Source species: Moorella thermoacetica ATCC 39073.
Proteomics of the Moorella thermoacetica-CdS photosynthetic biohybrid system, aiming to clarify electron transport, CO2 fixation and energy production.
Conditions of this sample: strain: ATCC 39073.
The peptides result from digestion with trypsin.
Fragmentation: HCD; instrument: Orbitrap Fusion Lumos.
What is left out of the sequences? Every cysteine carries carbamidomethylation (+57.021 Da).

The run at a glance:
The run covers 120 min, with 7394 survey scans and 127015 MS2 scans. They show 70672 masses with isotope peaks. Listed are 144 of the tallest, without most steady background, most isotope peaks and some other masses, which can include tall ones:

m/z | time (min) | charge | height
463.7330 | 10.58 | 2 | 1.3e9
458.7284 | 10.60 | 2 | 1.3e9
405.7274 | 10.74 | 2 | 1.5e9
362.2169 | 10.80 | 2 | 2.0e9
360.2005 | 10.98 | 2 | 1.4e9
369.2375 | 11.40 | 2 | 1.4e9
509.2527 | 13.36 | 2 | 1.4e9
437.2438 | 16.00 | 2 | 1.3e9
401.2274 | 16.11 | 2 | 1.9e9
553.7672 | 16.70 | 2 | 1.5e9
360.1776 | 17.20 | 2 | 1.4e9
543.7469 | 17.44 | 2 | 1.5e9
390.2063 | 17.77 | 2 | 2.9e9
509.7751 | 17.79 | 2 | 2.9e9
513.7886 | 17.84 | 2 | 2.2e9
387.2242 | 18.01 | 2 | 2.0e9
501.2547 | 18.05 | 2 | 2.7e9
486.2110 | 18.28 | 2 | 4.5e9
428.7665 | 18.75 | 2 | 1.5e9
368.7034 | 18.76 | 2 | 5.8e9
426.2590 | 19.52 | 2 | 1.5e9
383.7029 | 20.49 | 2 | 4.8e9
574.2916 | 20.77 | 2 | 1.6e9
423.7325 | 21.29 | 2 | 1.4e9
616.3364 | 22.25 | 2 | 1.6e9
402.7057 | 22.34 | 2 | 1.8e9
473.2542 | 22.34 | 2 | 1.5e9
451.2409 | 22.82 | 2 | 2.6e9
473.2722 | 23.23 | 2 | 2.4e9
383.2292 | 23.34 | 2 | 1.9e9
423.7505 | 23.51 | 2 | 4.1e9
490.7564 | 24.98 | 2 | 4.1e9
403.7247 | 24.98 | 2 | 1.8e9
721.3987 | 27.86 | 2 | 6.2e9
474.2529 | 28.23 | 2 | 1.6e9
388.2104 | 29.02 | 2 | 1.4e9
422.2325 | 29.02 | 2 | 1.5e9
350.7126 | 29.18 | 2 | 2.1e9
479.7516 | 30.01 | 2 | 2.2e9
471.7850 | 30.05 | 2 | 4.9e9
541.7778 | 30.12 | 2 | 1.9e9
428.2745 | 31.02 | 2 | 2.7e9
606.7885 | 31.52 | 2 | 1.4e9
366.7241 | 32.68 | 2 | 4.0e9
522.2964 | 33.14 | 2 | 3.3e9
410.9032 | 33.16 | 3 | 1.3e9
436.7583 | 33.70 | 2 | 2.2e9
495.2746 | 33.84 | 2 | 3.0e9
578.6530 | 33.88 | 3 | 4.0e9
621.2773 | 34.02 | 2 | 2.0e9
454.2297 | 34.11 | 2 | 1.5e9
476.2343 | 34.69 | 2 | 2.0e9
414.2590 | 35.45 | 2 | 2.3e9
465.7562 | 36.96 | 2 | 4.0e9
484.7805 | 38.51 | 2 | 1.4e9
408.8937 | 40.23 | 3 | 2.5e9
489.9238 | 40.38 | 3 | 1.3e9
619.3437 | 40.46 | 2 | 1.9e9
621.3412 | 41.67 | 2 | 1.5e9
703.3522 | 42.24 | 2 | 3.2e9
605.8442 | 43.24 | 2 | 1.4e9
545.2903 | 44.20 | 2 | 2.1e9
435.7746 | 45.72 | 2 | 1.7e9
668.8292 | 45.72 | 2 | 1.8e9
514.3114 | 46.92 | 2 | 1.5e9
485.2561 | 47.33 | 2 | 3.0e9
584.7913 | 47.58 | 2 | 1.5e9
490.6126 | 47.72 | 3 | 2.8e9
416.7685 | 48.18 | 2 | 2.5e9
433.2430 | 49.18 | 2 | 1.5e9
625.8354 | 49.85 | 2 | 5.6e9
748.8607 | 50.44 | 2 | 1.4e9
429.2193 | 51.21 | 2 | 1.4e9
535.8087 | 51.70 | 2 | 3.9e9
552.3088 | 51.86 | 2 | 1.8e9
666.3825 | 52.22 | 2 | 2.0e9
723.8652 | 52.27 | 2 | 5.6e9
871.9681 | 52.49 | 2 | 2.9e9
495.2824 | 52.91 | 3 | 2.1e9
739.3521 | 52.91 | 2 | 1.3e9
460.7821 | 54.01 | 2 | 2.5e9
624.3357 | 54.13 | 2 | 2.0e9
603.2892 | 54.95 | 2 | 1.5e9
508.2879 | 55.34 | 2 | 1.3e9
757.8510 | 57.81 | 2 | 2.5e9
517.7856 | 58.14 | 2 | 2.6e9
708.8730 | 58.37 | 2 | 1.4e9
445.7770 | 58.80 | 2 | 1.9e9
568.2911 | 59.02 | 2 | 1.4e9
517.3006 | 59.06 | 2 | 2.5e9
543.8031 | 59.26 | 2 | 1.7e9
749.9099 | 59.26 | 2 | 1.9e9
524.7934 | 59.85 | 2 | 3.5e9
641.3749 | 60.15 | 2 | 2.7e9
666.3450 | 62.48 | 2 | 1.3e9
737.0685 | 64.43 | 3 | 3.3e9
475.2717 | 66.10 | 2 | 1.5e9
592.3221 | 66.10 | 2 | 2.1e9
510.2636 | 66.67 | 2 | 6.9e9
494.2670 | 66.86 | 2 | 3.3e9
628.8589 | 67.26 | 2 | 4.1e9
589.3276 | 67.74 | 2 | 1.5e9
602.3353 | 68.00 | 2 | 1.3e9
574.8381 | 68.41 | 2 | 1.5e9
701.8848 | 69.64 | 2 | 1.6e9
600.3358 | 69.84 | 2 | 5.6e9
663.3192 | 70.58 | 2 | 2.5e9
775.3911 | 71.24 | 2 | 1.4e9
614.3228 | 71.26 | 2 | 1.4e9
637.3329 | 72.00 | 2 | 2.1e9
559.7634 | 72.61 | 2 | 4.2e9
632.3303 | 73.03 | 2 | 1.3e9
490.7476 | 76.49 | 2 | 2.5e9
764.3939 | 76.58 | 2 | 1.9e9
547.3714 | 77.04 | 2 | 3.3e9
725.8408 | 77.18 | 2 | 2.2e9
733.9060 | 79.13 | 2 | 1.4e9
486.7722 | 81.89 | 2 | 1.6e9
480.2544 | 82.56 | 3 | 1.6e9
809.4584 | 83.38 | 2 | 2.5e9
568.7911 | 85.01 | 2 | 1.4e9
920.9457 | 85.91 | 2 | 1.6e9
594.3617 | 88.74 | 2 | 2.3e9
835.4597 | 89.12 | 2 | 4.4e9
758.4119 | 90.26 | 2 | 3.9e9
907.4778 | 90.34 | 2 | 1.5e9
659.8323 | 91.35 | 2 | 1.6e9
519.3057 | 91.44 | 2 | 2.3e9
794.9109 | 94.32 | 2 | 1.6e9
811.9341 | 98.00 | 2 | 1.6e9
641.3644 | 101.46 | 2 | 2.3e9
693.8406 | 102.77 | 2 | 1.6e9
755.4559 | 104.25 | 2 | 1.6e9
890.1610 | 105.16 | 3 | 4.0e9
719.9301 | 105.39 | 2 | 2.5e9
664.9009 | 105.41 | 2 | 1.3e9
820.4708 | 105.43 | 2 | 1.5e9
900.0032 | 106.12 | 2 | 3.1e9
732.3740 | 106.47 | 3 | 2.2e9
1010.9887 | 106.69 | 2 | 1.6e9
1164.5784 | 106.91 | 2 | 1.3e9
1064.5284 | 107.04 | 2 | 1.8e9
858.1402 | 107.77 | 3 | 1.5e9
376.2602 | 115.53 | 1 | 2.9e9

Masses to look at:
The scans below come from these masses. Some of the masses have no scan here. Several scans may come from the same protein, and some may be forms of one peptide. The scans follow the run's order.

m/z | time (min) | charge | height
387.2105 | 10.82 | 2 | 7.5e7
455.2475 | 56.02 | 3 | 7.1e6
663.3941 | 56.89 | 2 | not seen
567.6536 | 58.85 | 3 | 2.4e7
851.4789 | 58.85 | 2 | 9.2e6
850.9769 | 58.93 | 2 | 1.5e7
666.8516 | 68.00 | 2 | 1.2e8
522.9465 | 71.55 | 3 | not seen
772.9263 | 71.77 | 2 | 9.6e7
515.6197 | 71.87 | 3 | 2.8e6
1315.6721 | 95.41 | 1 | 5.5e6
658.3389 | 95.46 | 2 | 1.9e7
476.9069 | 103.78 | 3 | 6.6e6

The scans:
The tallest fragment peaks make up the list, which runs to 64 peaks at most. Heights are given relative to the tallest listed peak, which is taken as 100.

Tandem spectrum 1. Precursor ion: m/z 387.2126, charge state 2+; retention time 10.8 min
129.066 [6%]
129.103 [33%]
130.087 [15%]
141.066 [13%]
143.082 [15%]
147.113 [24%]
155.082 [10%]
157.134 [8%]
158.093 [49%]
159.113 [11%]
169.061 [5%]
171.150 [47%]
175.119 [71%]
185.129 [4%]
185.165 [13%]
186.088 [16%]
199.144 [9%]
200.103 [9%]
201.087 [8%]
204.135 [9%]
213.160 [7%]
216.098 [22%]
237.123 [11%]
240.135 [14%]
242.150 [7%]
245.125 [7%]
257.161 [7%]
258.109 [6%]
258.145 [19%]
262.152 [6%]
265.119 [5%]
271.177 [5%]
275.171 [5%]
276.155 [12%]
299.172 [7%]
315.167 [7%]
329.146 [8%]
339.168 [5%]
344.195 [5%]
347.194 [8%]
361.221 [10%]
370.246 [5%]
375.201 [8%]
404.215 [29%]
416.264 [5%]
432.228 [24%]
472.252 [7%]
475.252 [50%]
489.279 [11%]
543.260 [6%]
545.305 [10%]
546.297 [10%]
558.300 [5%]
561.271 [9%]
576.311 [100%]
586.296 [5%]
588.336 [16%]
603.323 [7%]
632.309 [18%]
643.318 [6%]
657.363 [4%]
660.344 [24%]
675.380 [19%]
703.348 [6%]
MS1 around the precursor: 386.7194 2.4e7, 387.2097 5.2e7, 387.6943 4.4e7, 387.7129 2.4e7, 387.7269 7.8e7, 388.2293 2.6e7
Fragment ions: y5 at 475.252, a2 at 158.093, y1-H2O at 129.103, y4 at 404.215, y1 at 147.113, y2-H2O at 258.145, y6 at 588.336, b2 at 186.088, y1-NH3 at 130.087, y2 at 276.155, internal-AGA at 200.103, y3 at 347.194, internal-AGAE at 329.146, b3 at 299.172, internal-IAG at 242.150, internal-GAE at 258.109, a3 at 271.177, b2-NH3 at 169.061
Match: NAIAGAEK (confident)
Source protein: Septum site-determining protein MinD (Moth_0542, Q2RL17)
Looks chimeric with: VVSQVSR, 2+, precursor 387.73. Ions: y1 at 175.119, b2 at 199.144, y2 at 262.152, y3 at 361.221, y4 at 489.279, y5 at 576.311, y6 at 675.380

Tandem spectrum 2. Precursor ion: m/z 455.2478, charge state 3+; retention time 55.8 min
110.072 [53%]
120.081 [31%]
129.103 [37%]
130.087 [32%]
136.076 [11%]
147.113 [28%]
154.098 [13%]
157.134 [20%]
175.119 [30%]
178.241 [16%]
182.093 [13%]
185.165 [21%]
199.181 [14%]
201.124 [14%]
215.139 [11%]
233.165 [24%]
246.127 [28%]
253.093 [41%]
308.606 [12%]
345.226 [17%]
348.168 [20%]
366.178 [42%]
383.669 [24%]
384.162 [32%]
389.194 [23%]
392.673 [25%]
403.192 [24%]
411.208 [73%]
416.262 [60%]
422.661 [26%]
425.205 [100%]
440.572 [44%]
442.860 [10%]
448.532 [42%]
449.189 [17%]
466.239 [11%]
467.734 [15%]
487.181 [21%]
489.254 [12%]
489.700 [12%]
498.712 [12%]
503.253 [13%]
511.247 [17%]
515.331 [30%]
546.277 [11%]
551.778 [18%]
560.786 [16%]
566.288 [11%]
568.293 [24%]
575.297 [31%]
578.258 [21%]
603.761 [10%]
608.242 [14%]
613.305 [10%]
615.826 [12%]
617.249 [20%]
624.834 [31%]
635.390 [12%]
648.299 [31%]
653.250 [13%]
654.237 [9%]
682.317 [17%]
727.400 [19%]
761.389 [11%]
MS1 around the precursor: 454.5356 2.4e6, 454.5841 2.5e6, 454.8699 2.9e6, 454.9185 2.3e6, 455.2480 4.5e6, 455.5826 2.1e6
Fragment ions: y4 at 416.262, y1 at 175.119, y5 at 515.331, a2 at 157.134, y3 at 345.226, y6 at 682.317
Match: ALVVTTPEVAAVR with a calcium ion in place of two protons (+37.947 Da) (unlocalised) (tentative)
Source protein: Septum site-determining protein MinD (Moth_0542, Q2RL17), if the peptide is right

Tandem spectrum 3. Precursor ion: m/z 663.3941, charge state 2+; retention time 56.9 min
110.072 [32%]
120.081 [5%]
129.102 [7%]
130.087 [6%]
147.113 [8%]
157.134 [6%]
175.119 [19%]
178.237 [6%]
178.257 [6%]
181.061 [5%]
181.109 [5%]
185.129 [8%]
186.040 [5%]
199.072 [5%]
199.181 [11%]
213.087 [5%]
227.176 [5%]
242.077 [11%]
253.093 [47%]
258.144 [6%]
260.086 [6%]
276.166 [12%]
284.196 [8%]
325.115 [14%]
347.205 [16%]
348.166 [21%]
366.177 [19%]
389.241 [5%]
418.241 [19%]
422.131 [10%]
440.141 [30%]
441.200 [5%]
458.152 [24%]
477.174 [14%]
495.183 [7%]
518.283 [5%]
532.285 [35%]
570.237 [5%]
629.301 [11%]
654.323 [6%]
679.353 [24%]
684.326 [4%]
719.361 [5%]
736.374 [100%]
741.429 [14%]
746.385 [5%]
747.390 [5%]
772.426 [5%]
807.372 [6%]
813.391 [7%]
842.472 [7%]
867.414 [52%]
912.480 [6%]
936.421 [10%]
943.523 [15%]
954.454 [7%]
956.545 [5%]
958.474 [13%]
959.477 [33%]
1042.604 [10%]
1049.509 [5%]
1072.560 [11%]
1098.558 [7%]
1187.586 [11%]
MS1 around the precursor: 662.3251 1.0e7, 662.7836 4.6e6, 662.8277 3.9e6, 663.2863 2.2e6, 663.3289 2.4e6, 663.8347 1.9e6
Fragment ions: y1 at 175.119, y9 at 943.523, y7 at 741.429, y10 at 1042.604, b2 at 185.129, b3 at 284.196, y8 at 842.472, a2 at 157.134
Match: ALVVTTPEVAAVR (fairly confident)
Source protein: Septum site-determining protein MinD (Moth_0542, Q2RL17)
Looks chimeric with: HDIPDLDELEK, 2+, precursor 662.33. Ions: y1 at 147.113, b2 at 253.093, b3 at 366.177, y3 at 389.241, y4 at 518.283, y8 at 958.474

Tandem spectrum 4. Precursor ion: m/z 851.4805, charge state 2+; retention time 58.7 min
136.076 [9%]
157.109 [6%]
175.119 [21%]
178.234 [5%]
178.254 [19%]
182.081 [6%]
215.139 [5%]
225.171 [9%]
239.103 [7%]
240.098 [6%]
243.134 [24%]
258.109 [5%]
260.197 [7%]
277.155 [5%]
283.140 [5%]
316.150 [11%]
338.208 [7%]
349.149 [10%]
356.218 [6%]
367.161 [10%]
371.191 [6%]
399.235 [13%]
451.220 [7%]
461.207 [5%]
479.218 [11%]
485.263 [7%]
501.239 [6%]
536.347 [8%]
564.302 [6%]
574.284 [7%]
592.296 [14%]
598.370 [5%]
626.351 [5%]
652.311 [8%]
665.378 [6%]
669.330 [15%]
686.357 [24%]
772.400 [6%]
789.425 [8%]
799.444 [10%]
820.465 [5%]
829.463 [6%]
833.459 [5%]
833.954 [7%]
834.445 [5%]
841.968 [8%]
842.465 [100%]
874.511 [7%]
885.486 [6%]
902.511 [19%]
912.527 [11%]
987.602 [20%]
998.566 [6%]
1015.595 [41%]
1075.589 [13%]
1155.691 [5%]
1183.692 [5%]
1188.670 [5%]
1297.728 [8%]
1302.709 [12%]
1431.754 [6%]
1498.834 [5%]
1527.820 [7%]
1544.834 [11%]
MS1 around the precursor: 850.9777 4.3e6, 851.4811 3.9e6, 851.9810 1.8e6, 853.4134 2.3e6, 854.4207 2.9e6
Fragment ions: prec-NH3(2+) at 842.465, b8 at 1015.595, y6 at 686.357, internal-LE at 243.134, y1 at 175.119, a8 at 987.602, b7 at 902.511, y6-NH3 at 669.330, y9 at 1075.589, b3 at 399.235, y11 at 1302.709, y13 at 1544.834, y8 at 912.527, y7 at 799.444, immonium Y at 136.076, b6 at 789.425, prec-H2O(2+) at 841.968, b11 at 1297.728, y13-NH3 at 1527.820, a7 at 874.511, b7-NH3 at 885.486, y12 at 1431.754, y1-H2O at 157.109, b8-NH3 at 998.566, y4-NH3 at 501.239, b6-NH3 at 772.400, b10 at 1183.692, internal-PAN at 283.140, a10 at 1155.691, internal-LE-CO at 215.139, y10 at 1188.670, internal-LY at 277.155
Match: RLENLYLLPANQTR picked at isotope +1 (confident)
Source protein: Septum site-determining protein MinD (Moth_0542, Q2RL17)

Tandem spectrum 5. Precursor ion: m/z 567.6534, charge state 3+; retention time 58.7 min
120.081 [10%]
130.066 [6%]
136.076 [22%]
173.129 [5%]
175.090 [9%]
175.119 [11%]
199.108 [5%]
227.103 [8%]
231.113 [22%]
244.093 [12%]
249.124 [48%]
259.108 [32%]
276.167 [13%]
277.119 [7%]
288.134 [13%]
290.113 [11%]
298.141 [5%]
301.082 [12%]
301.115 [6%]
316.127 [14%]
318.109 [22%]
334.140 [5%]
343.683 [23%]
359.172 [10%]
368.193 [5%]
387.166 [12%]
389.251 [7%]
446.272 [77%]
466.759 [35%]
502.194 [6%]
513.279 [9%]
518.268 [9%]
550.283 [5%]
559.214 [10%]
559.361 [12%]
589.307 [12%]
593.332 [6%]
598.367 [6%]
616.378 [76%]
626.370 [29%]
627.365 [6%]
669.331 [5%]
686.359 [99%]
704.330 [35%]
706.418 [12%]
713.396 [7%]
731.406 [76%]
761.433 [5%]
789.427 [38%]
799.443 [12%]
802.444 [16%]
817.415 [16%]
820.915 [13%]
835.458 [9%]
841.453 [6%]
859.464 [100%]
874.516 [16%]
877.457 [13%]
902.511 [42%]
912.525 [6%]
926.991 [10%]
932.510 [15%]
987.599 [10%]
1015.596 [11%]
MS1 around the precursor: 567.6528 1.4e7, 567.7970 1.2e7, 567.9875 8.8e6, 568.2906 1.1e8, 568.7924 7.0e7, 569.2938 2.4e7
Fragment ions: y6 at 686.359, b7 at 902.511, b6 at 789.427, y6(2+) at 343.683, immonium Y at 136.076, a7 at 874.516, y2 at 276.167, y5 at 589.307, y7 at 799.443, y1 at 175.119, b8 at 1015.596, a8 at 987.599, b4 at 513.279, y4 at 518.268, b12(2+) at 713.396, y8 at 912.525, a6 at 761.433, y6-NH3 at 669.331
Match: RLENLYLLPANQTR (confident)
Source protein: Septum site-determining protein MinD (Moth_0542, Q2RL17)
Looks chimeric with: EFGADGIGLTR, 2+, precursor 568.29. Ions: b2 at 277.119, b3 at 334.140, y3 at 389.251, y4 at 446.272, y5 at 559.361, y6 at 616.378, y7 at 731.406, y8 at 802.444, y9 at 859.464

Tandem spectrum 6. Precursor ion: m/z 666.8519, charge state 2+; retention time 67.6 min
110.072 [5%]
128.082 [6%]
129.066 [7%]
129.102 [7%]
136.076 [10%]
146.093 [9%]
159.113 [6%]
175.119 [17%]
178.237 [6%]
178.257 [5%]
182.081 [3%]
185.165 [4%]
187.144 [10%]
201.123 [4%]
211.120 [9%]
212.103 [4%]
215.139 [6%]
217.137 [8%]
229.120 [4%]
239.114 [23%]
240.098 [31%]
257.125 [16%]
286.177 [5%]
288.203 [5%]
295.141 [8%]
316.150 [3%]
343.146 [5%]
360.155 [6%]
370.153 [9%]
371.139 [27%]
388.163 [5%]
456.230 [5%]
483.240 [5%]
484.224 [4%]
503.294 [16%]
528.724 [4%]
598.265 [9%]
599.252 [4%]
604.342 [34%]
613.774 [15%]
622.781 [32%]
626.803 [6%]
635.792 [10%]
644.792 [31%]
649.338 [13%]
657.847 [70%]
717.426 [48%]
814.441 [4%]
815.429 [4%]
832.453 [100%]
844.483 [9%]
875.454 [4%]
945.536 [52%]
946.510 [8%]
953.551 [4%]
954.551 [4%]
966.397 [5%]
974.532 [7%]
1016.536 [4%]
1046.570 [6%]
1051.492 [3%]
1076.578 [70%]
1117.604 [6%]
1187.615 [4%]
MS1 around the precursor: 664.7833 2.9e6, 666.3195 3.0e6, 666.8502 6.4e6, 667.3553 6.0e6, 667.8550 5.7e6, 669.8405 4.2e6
Fragment ions: y7 at 832.453, prec-H2O(2+) at 657.847, y9 at 1076.578, y8 at 945.536, y6 at 717.426, y5 at 604.342, b2-NH3 at 240.098, b3-NH3 at 371.139, b2-H2O at 239.114, y1 at 175.119, y4 at 503.294, b2 at 257.125, internal-LT-CO at 187.144, b3-H2O at 370.153, b5-H2O at 598.265, internal-LT at 215.139, y2 at 288.203, b3 at 388.163, b4-H2O at 483.240, b4-NH3 at 484.224, y10-NH3 at 1187.615, internal-ID-CO at 201.123, y7-NH3 at 815.429, internal-ID at 229.120, b5-NH3 at 599.252, y7-H2O at 814.441
Match: QQMIDLTSQLR (confident)
Source protein: Septum site-determining protein MinD (Moth_0542, Q2RL17)

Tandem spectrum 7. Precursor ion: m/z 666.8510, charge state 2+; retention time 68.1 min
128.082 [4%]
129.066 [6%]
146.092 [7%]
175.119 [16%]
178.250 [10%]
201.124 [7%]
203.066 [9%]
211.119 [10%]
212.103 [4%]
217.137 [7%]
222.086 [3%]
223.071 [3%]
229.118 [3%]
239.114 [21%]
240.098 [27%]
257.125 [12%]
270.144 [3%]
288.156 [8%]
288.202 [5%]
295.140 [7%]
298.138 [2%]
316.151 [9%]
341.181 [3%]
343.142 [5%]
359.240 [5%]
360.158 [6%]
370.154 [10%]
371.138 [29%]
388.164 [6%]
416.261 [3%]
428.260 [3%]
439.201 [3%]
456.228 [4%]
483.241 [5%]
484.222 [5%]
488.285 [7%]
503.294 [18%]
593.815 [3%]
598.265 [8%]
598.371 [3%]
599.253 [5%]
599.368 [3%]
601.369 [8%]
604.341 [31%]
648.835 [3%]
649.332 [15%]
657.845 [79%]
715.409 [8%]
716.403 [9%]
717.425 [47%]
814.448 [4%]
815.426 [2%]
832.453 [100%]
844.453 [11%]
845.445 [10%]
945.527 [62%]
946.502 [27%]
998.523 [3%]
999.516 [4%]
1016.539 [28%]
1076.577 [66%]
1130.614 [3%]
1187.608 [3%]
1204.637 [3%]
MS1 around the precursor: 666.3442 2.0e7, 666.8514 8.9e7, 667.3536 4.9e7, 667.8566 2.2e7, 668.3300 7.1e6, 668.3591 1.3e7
The same precursor as scan 6 and at about the same time. Recurring here: that scan's b3, y1, y2, y4, y5, y6, y7 and y9.
Fragment ions: y7 at 832.453, prec-H2O(2+) at 657.845, y9 at 1076.577, y6 at 717.425, y5 at 604.341, b3-NH3 at 371.138, b2-NH3 at 240.098, b2-H2O at 239.114, y4 at 503.294, y1 at 175.119, b2 at 257.125, b3-H2O at 370.154, b5-H2O at 598.265, internal-ID-CO at 201.124, internal-MID at 360.158, b3 at 388.164, b5-NH3 at 599.253, y2 at 288.202, b4-H2O at 483.241, b4-NH3 at 484.222, y7-H2O at 814.448, y3 at 416.261, internal-ID at 229.118, y10-H2O(2+) at 593.815, y10 at 1204.637, y10-NH3 at 1187.608, y7-NH3 at 815.426
Match: QQMIDLTSQLR (confident)
Source protein: Septum site-determining protein MinD (Moth_0542, Q2RL17)
Looks chimeric with: SDLATENLEALR, 2+, precursor 666.34. Ions: b2 at 203.066, b3 at 316.151, y3 at 359.240, y4 at 488.285, y5 at 601.369, y6 at 715.409, y7 at 844.453, y9 at 1016.539

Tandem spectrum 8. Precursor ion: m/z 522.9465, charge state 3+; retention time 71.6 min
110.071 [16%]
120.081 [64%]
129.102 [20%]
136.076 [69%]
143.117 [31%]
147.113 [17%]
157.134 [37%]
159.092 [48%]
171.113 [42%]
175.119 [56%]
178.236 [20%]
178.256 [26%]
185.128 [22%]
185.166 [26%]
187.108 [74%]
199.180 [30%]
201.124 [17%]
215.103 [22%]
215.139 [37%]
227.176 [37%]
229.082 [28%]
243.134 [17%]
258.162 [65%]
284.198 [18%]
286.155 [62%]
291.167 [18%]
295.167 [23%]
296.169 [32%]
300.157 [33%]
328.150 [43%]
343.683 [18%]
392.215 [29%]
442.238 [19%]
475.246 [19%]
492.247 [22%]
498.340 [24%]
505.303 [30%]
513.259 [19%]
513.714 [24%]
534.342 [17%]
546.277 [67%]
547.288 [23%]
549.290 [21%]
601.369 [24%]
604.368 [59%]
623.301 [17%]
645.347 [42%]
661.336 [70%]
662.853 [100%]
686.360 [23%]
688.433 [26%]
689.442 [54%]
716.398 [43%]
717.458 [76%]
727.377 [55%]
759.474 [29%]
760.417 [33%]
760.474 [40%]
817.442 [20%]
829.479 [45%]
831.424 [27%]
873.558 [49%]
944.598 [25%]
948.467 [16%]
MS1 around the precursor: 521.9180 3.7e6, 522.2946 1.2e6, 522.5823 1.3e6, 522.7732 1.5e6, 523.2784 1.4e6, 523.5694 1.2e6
Fragment ions: none made
Match: unassigned

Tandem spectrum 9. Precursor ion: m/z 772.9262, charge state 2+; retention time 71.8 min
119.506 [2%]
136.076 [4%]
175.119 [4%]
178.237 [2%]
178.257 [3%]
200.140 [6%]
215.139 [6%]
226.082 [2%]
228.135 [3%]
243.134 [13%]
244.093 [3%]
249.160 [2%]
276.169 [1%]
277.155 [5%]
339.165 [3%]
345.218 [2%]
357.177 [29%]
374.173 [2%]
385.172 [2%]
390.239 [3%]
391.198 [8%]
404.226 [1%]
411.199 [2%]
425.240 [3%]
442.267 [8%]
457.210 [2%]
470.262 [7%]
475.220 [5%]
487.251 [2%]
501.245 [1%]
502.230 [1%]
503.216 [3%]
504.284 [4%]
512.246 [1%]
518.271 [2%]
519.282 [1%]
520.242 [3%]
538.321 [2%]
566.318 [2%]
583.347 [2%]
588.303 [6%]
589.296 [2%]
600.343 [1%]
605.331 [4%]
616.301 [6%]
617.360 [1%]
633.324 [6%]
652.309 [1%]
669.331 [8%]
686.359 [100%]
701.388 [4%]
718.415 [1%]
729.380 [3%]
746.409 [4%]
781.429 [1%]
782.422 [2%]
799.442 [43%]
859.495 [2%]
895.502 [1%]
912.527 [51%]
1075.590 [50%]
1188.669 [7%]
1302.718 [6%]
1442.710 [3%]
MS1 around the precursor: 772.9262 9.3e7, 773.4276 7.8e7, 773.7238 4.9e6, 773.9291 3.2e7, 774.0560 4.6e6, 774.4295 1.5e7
Compared with scan 5, this peptide measures about 156.10 Da lighter. Shared peaks include scan 5's y1, y2, y4, y6, y7 and y8. Shifted by that mass: scan 5's b4 to 357.177 (b3 here), b6 to 633.324 (b5 here), b7 to 746.409 (b6 here), b8 to 859.495 (b7 here).
Fragment ions: y6 at 686.359, y8 at 912.527, y9 at 1075.590, y7 at 799.442, b3 at 357.177, b2 at 243.134, internal-NLY at 391.198, y6-NH3 at 669.331, a4 at 442.267, y10 at 1188.669, b4 at 470.262, internal-NL-CO at 200.140, y11 at 1302.718, b5-NH3 at 616.301, b5 at 633.324, a2 at 215.139, internal-LY at 277.155, immonium Y at 136.076, b6 at 746.409, internal-NLYL at 504.284, a5 at 605.331, y1 at 175.119, internal-LYL at 390.239, b3-H2O at 339.165, internal-EN at 244.093, internal-NL at 228.135, b6-NH3 at 729.380, internal-ENLY at 520.242, internal-LY-CO at 249.160, y7-NH3 at 782.422, internal-PANQ at 411.199, internal-EN-H2O at 226.082, b7 at 859.495, y4 at 518.271, y7-H2O at 781.429, a6 at 718.415, y4-NH3 at 501.245, internal-PANQT at 512.246, y8-NH3 at 895.502, y2 at 276.169, y3 at 404.226
Match: LENLYLLPANQTR (confident)
Source protein: Septum site-determining protein MinD (Moth_0542, Q2RL17)

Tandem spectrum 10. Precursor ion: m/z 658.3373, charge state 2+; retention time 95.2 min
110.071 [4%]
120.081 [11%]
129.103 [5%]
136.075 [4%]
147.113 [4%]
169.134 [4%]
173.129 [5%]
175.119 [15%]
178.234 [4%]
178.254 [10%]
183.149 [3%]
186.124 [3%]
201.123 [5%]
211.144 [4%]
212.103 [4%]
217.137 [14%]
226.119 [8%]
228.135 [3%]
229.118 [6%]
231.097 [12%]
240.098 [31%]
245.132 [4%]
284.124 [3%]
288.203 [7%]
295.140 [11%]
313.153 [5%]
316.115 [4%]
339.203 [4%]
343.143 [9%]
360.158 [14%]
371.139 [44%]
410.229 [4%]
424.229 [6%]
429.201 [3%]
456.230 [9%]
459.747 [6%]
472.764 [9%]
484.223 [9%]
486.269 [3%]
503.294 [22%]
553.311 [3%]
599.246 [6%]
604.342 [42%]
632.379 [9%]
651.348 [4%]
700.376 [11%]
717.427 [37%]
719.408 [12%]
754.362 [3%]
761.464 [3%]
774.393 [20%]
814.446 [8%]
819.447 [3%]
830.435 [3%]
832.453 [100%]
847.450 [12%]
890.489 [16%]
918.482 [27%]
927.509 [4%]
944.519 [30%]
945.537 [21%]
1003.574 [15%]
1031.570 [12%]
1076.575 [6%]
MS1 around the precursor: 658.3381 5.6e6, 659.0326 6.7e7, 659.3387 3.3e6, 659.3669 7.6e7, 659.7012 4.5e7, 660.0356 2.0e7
Against scan 7, this peptide measures about 17.03 Da lighter. Shared peaks include that scan's y1, y2, y4, y5, y6, y7 and y9. Shifted by that mass: scan 7's b2 to 240.098, b3 to 371.139.
Fragment ions: y7 at 832.453, b3 at 371.139, y5 at 604.342, y6 at 717.427, b2 at 240.098, y4 at 503.294, y8 at 945.537, y1 at 175.119, internal-MI-CO at 217.137, internal-MID at 360.158, a4 at 456.230, b4 at 484.223, a3 at 343.143, y7-H2O at 814.446, y2 at 288.203, b5 at 599.246, internal-ID at 229.118, y9 at 1076.575, internal-ID-CO at 201.123, a2 at 212.103, internal-MI at 245.132, y4-NH3 at 486.269
Match: (-17.03)-QQMIDLTSQLR (confident)
Source protein: Septum site-determining protein MinD (Moth_0542, Q2RL17)
Looks chimeric with: LRPGEFFALPQSPQLFK, 3+, precursor 659.03. Ions: y1 at 147.113, b5 at 553.311, y5 at 632.379, b6 at 700.376, y6 at 719.408, b7 at 847.450, b8 at 918.482, y8 at 944.519, b9 at 1031.570

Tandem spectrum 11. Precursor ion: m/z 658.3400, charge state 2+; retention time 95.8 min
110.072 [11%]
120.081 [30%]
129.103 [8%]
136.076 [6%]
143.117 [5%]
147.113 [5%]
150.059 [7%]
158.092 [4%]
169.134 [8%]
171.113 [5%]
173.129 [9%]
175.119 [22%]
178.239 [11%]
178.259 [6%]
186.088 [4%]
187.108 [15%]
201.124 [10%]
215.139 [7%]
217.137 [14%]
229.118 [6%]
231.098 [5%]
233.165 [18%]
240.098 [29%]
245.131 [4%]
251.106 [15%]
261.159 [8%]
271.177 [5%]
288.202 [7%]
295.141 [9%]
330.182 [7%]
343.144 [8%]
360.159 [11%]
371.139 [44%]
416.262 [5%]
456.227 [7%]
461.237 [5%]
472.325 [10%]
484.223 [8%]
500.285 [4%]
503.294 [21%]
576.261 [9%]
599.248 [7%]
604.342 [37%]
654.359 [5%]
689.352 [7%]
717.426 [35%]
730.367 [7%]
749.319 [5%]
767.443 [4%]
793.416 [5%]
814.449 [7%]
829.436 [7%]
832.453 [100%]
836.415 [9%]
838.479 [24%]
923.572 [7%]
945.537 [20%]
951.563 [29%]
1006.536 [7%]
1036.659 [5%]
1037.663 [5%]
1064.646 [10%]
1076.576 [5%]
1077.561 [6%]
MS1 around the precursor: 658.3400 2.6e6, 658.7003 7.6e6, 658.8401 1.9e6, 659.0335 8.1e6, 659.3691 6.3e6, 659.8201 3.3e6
The same precursor as scan 10. Recurring here: scan 10's y1, y2, y4, y5, y6, y7, y8 and y9.
Fragment ions: y7 at 832.453, b3 at 371.139, y5 at 604.342, y6 at 717.426, b2 at 240.098, y1 at 175.119, y4 at 503.294, y8 at 945.537, internal-MI-CO at 217.137, internal-MID at 360.159, internal-ID-CO at 201.124, b4 at 484.223, a3 at 343.144, internal-LT at 215.139, a4 at 456.227, b5 at 599.248, y2 at 288.202, y7-H2O at 814.449, internal-ID at 229.118, y9 at 1076.576, y2-NH3 at 271.177, y3 at 416.262, internal-MI at 245.131, y1-NH3 at 158.092
Match: (-17.03)-QQMIDLTSQLR (confident)
Source protein: Septum site-determining protein MinD (Moth_0542, Q2RL17)

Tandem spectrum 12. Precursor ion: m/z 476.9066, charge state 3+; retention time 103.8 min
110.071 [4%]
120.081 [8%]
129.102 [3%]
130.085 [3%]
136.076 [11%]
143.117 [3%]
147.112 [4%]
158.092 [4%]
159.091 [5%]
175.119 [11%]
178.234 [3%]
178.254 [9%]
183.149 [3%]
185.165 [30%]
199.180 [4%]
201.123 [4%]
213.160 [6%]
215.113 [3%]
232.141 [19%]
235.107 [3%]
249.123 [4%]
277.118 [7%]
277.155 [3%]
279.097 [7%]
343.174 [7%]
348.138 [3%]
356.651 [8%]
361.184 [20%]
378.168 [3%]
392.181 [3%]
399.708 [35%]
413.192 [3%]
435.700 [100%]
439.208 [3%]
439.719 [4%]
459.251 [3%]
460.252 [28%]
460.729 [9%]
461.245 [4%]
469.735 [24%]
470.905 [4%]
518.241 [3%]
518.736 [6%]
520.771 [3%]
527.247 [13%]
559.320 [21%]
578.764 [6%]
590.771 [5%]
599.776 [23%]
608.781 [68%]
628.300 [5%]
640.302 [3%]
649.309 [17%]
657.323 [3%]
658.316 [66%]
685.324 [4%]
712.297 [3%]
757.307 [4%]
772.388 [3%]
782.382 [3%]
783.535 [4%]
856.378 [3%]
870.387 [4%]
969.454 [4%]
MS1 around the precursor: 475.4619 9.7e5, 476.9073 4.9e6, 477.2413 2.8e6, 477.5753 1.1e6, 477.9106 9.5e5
Fragment ions: y10(2+) at 608.781, y11(2+) at 658.316, a2 at 185.165, y4 at 460.252, y8(2+) at 469.735, y10-H2O(2+) at 599.776, y5 at 559.320, y3 at 361.184, y2 at 232.141, y11-H2O(2+) at 649.309, y9(2+) at 527.247, immonium Y at 136.076, y1 at 175.119, y8-H2O(2+) at 460.729, y6(2+) at 356.651, y3-H2O at 343.174, internal-YD at 279.097, b2 at 213.160, y9-NH3(2+) at 518.736, b7 at 870.387, prec-H2O(3+) at 470.905, y1-NH3 at 158.092, b8 at 969.454, y6-NH3(2+) at 348.138, y7(2+) at 413.192, internal-YDL at 392.181, y6 at 712.297, internal-VYD at 378.168, y9-H2O(2+) at 518.241, y2-NH3 at 215.113
Match: IVYDLIDVVEGR with a calcium ion in place of two protons (+37.947 Da) (unlocalised) (fairly confident)
Source protein: Septum site-determining protein MinD (Moth_0542, Q2RL17)

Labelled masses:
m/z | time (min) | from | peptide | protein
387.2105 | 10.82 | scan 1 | NAIAGAEK | Septum site-determining protein MinD (Q2RL17)
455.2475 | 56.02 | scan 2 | ALVVTTPEVAAVR with a calcium ion in place of two protons (+37.947 Da); the site is not settled (only a guess) | Septum site-determining protein MinD (Q2RL17), if the peptide is right
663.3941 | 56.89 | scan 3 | ALVVTTPEVAAVR | Septum site-determining protein MinD (Q2RL17)
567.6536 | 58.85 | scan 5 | RLENLYLLPANQTR | Septum site-determining protein MinD (Q2RL17)
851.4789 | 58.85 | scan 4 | RLENLYLLPANQTR picked at isotope +1 | Septum site-determining protein MinD (Q2RL17)
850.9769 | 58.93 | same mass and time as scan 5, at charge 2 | RLENLYLLPANQTR | Septum site-determining protein MinD (Q2RL17)
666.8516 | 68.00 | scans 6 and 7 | QQMIDLTSQLR | Septum site-determining protein MinD (Q2RL17)
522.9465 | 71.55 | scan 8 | no label | -
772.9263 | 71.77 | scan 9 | LENLYLLPANQTR | Septum site-determining protein MinD (Q2RL17)
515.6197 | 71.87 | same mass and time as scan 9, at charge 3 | LENLYLLPANQTR | Septum site-determining protein MinD (Q2RL17)
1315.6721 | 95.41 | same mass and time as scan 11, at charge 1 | (-17.03)-QQMIDLTSQLR | Septum site-determining protein MinD (Q2RL17)
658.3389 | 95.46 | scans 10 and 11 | (-17.03)-QQMIDLTSQLR | Septum site-determining protein MinD (Q2RL17)
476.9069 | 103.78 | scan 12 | IVYDLIDVVEGR plus a calcium ion in place of two protons (+37.947 Da), site not determined | Septum site-determining protein MinD (Q2RL17)

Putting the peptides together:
- Scans 1, 3, 4, 5, 6, 7, 9, 10, 11 and 12: 6 peptides of Septum site-determining protein MinD (Moth_0542, Q2RL17). These scans cover residues 56-67, 79-92, 100-110 and 130-150 of its 263 residues. Scan 2 may belong here too.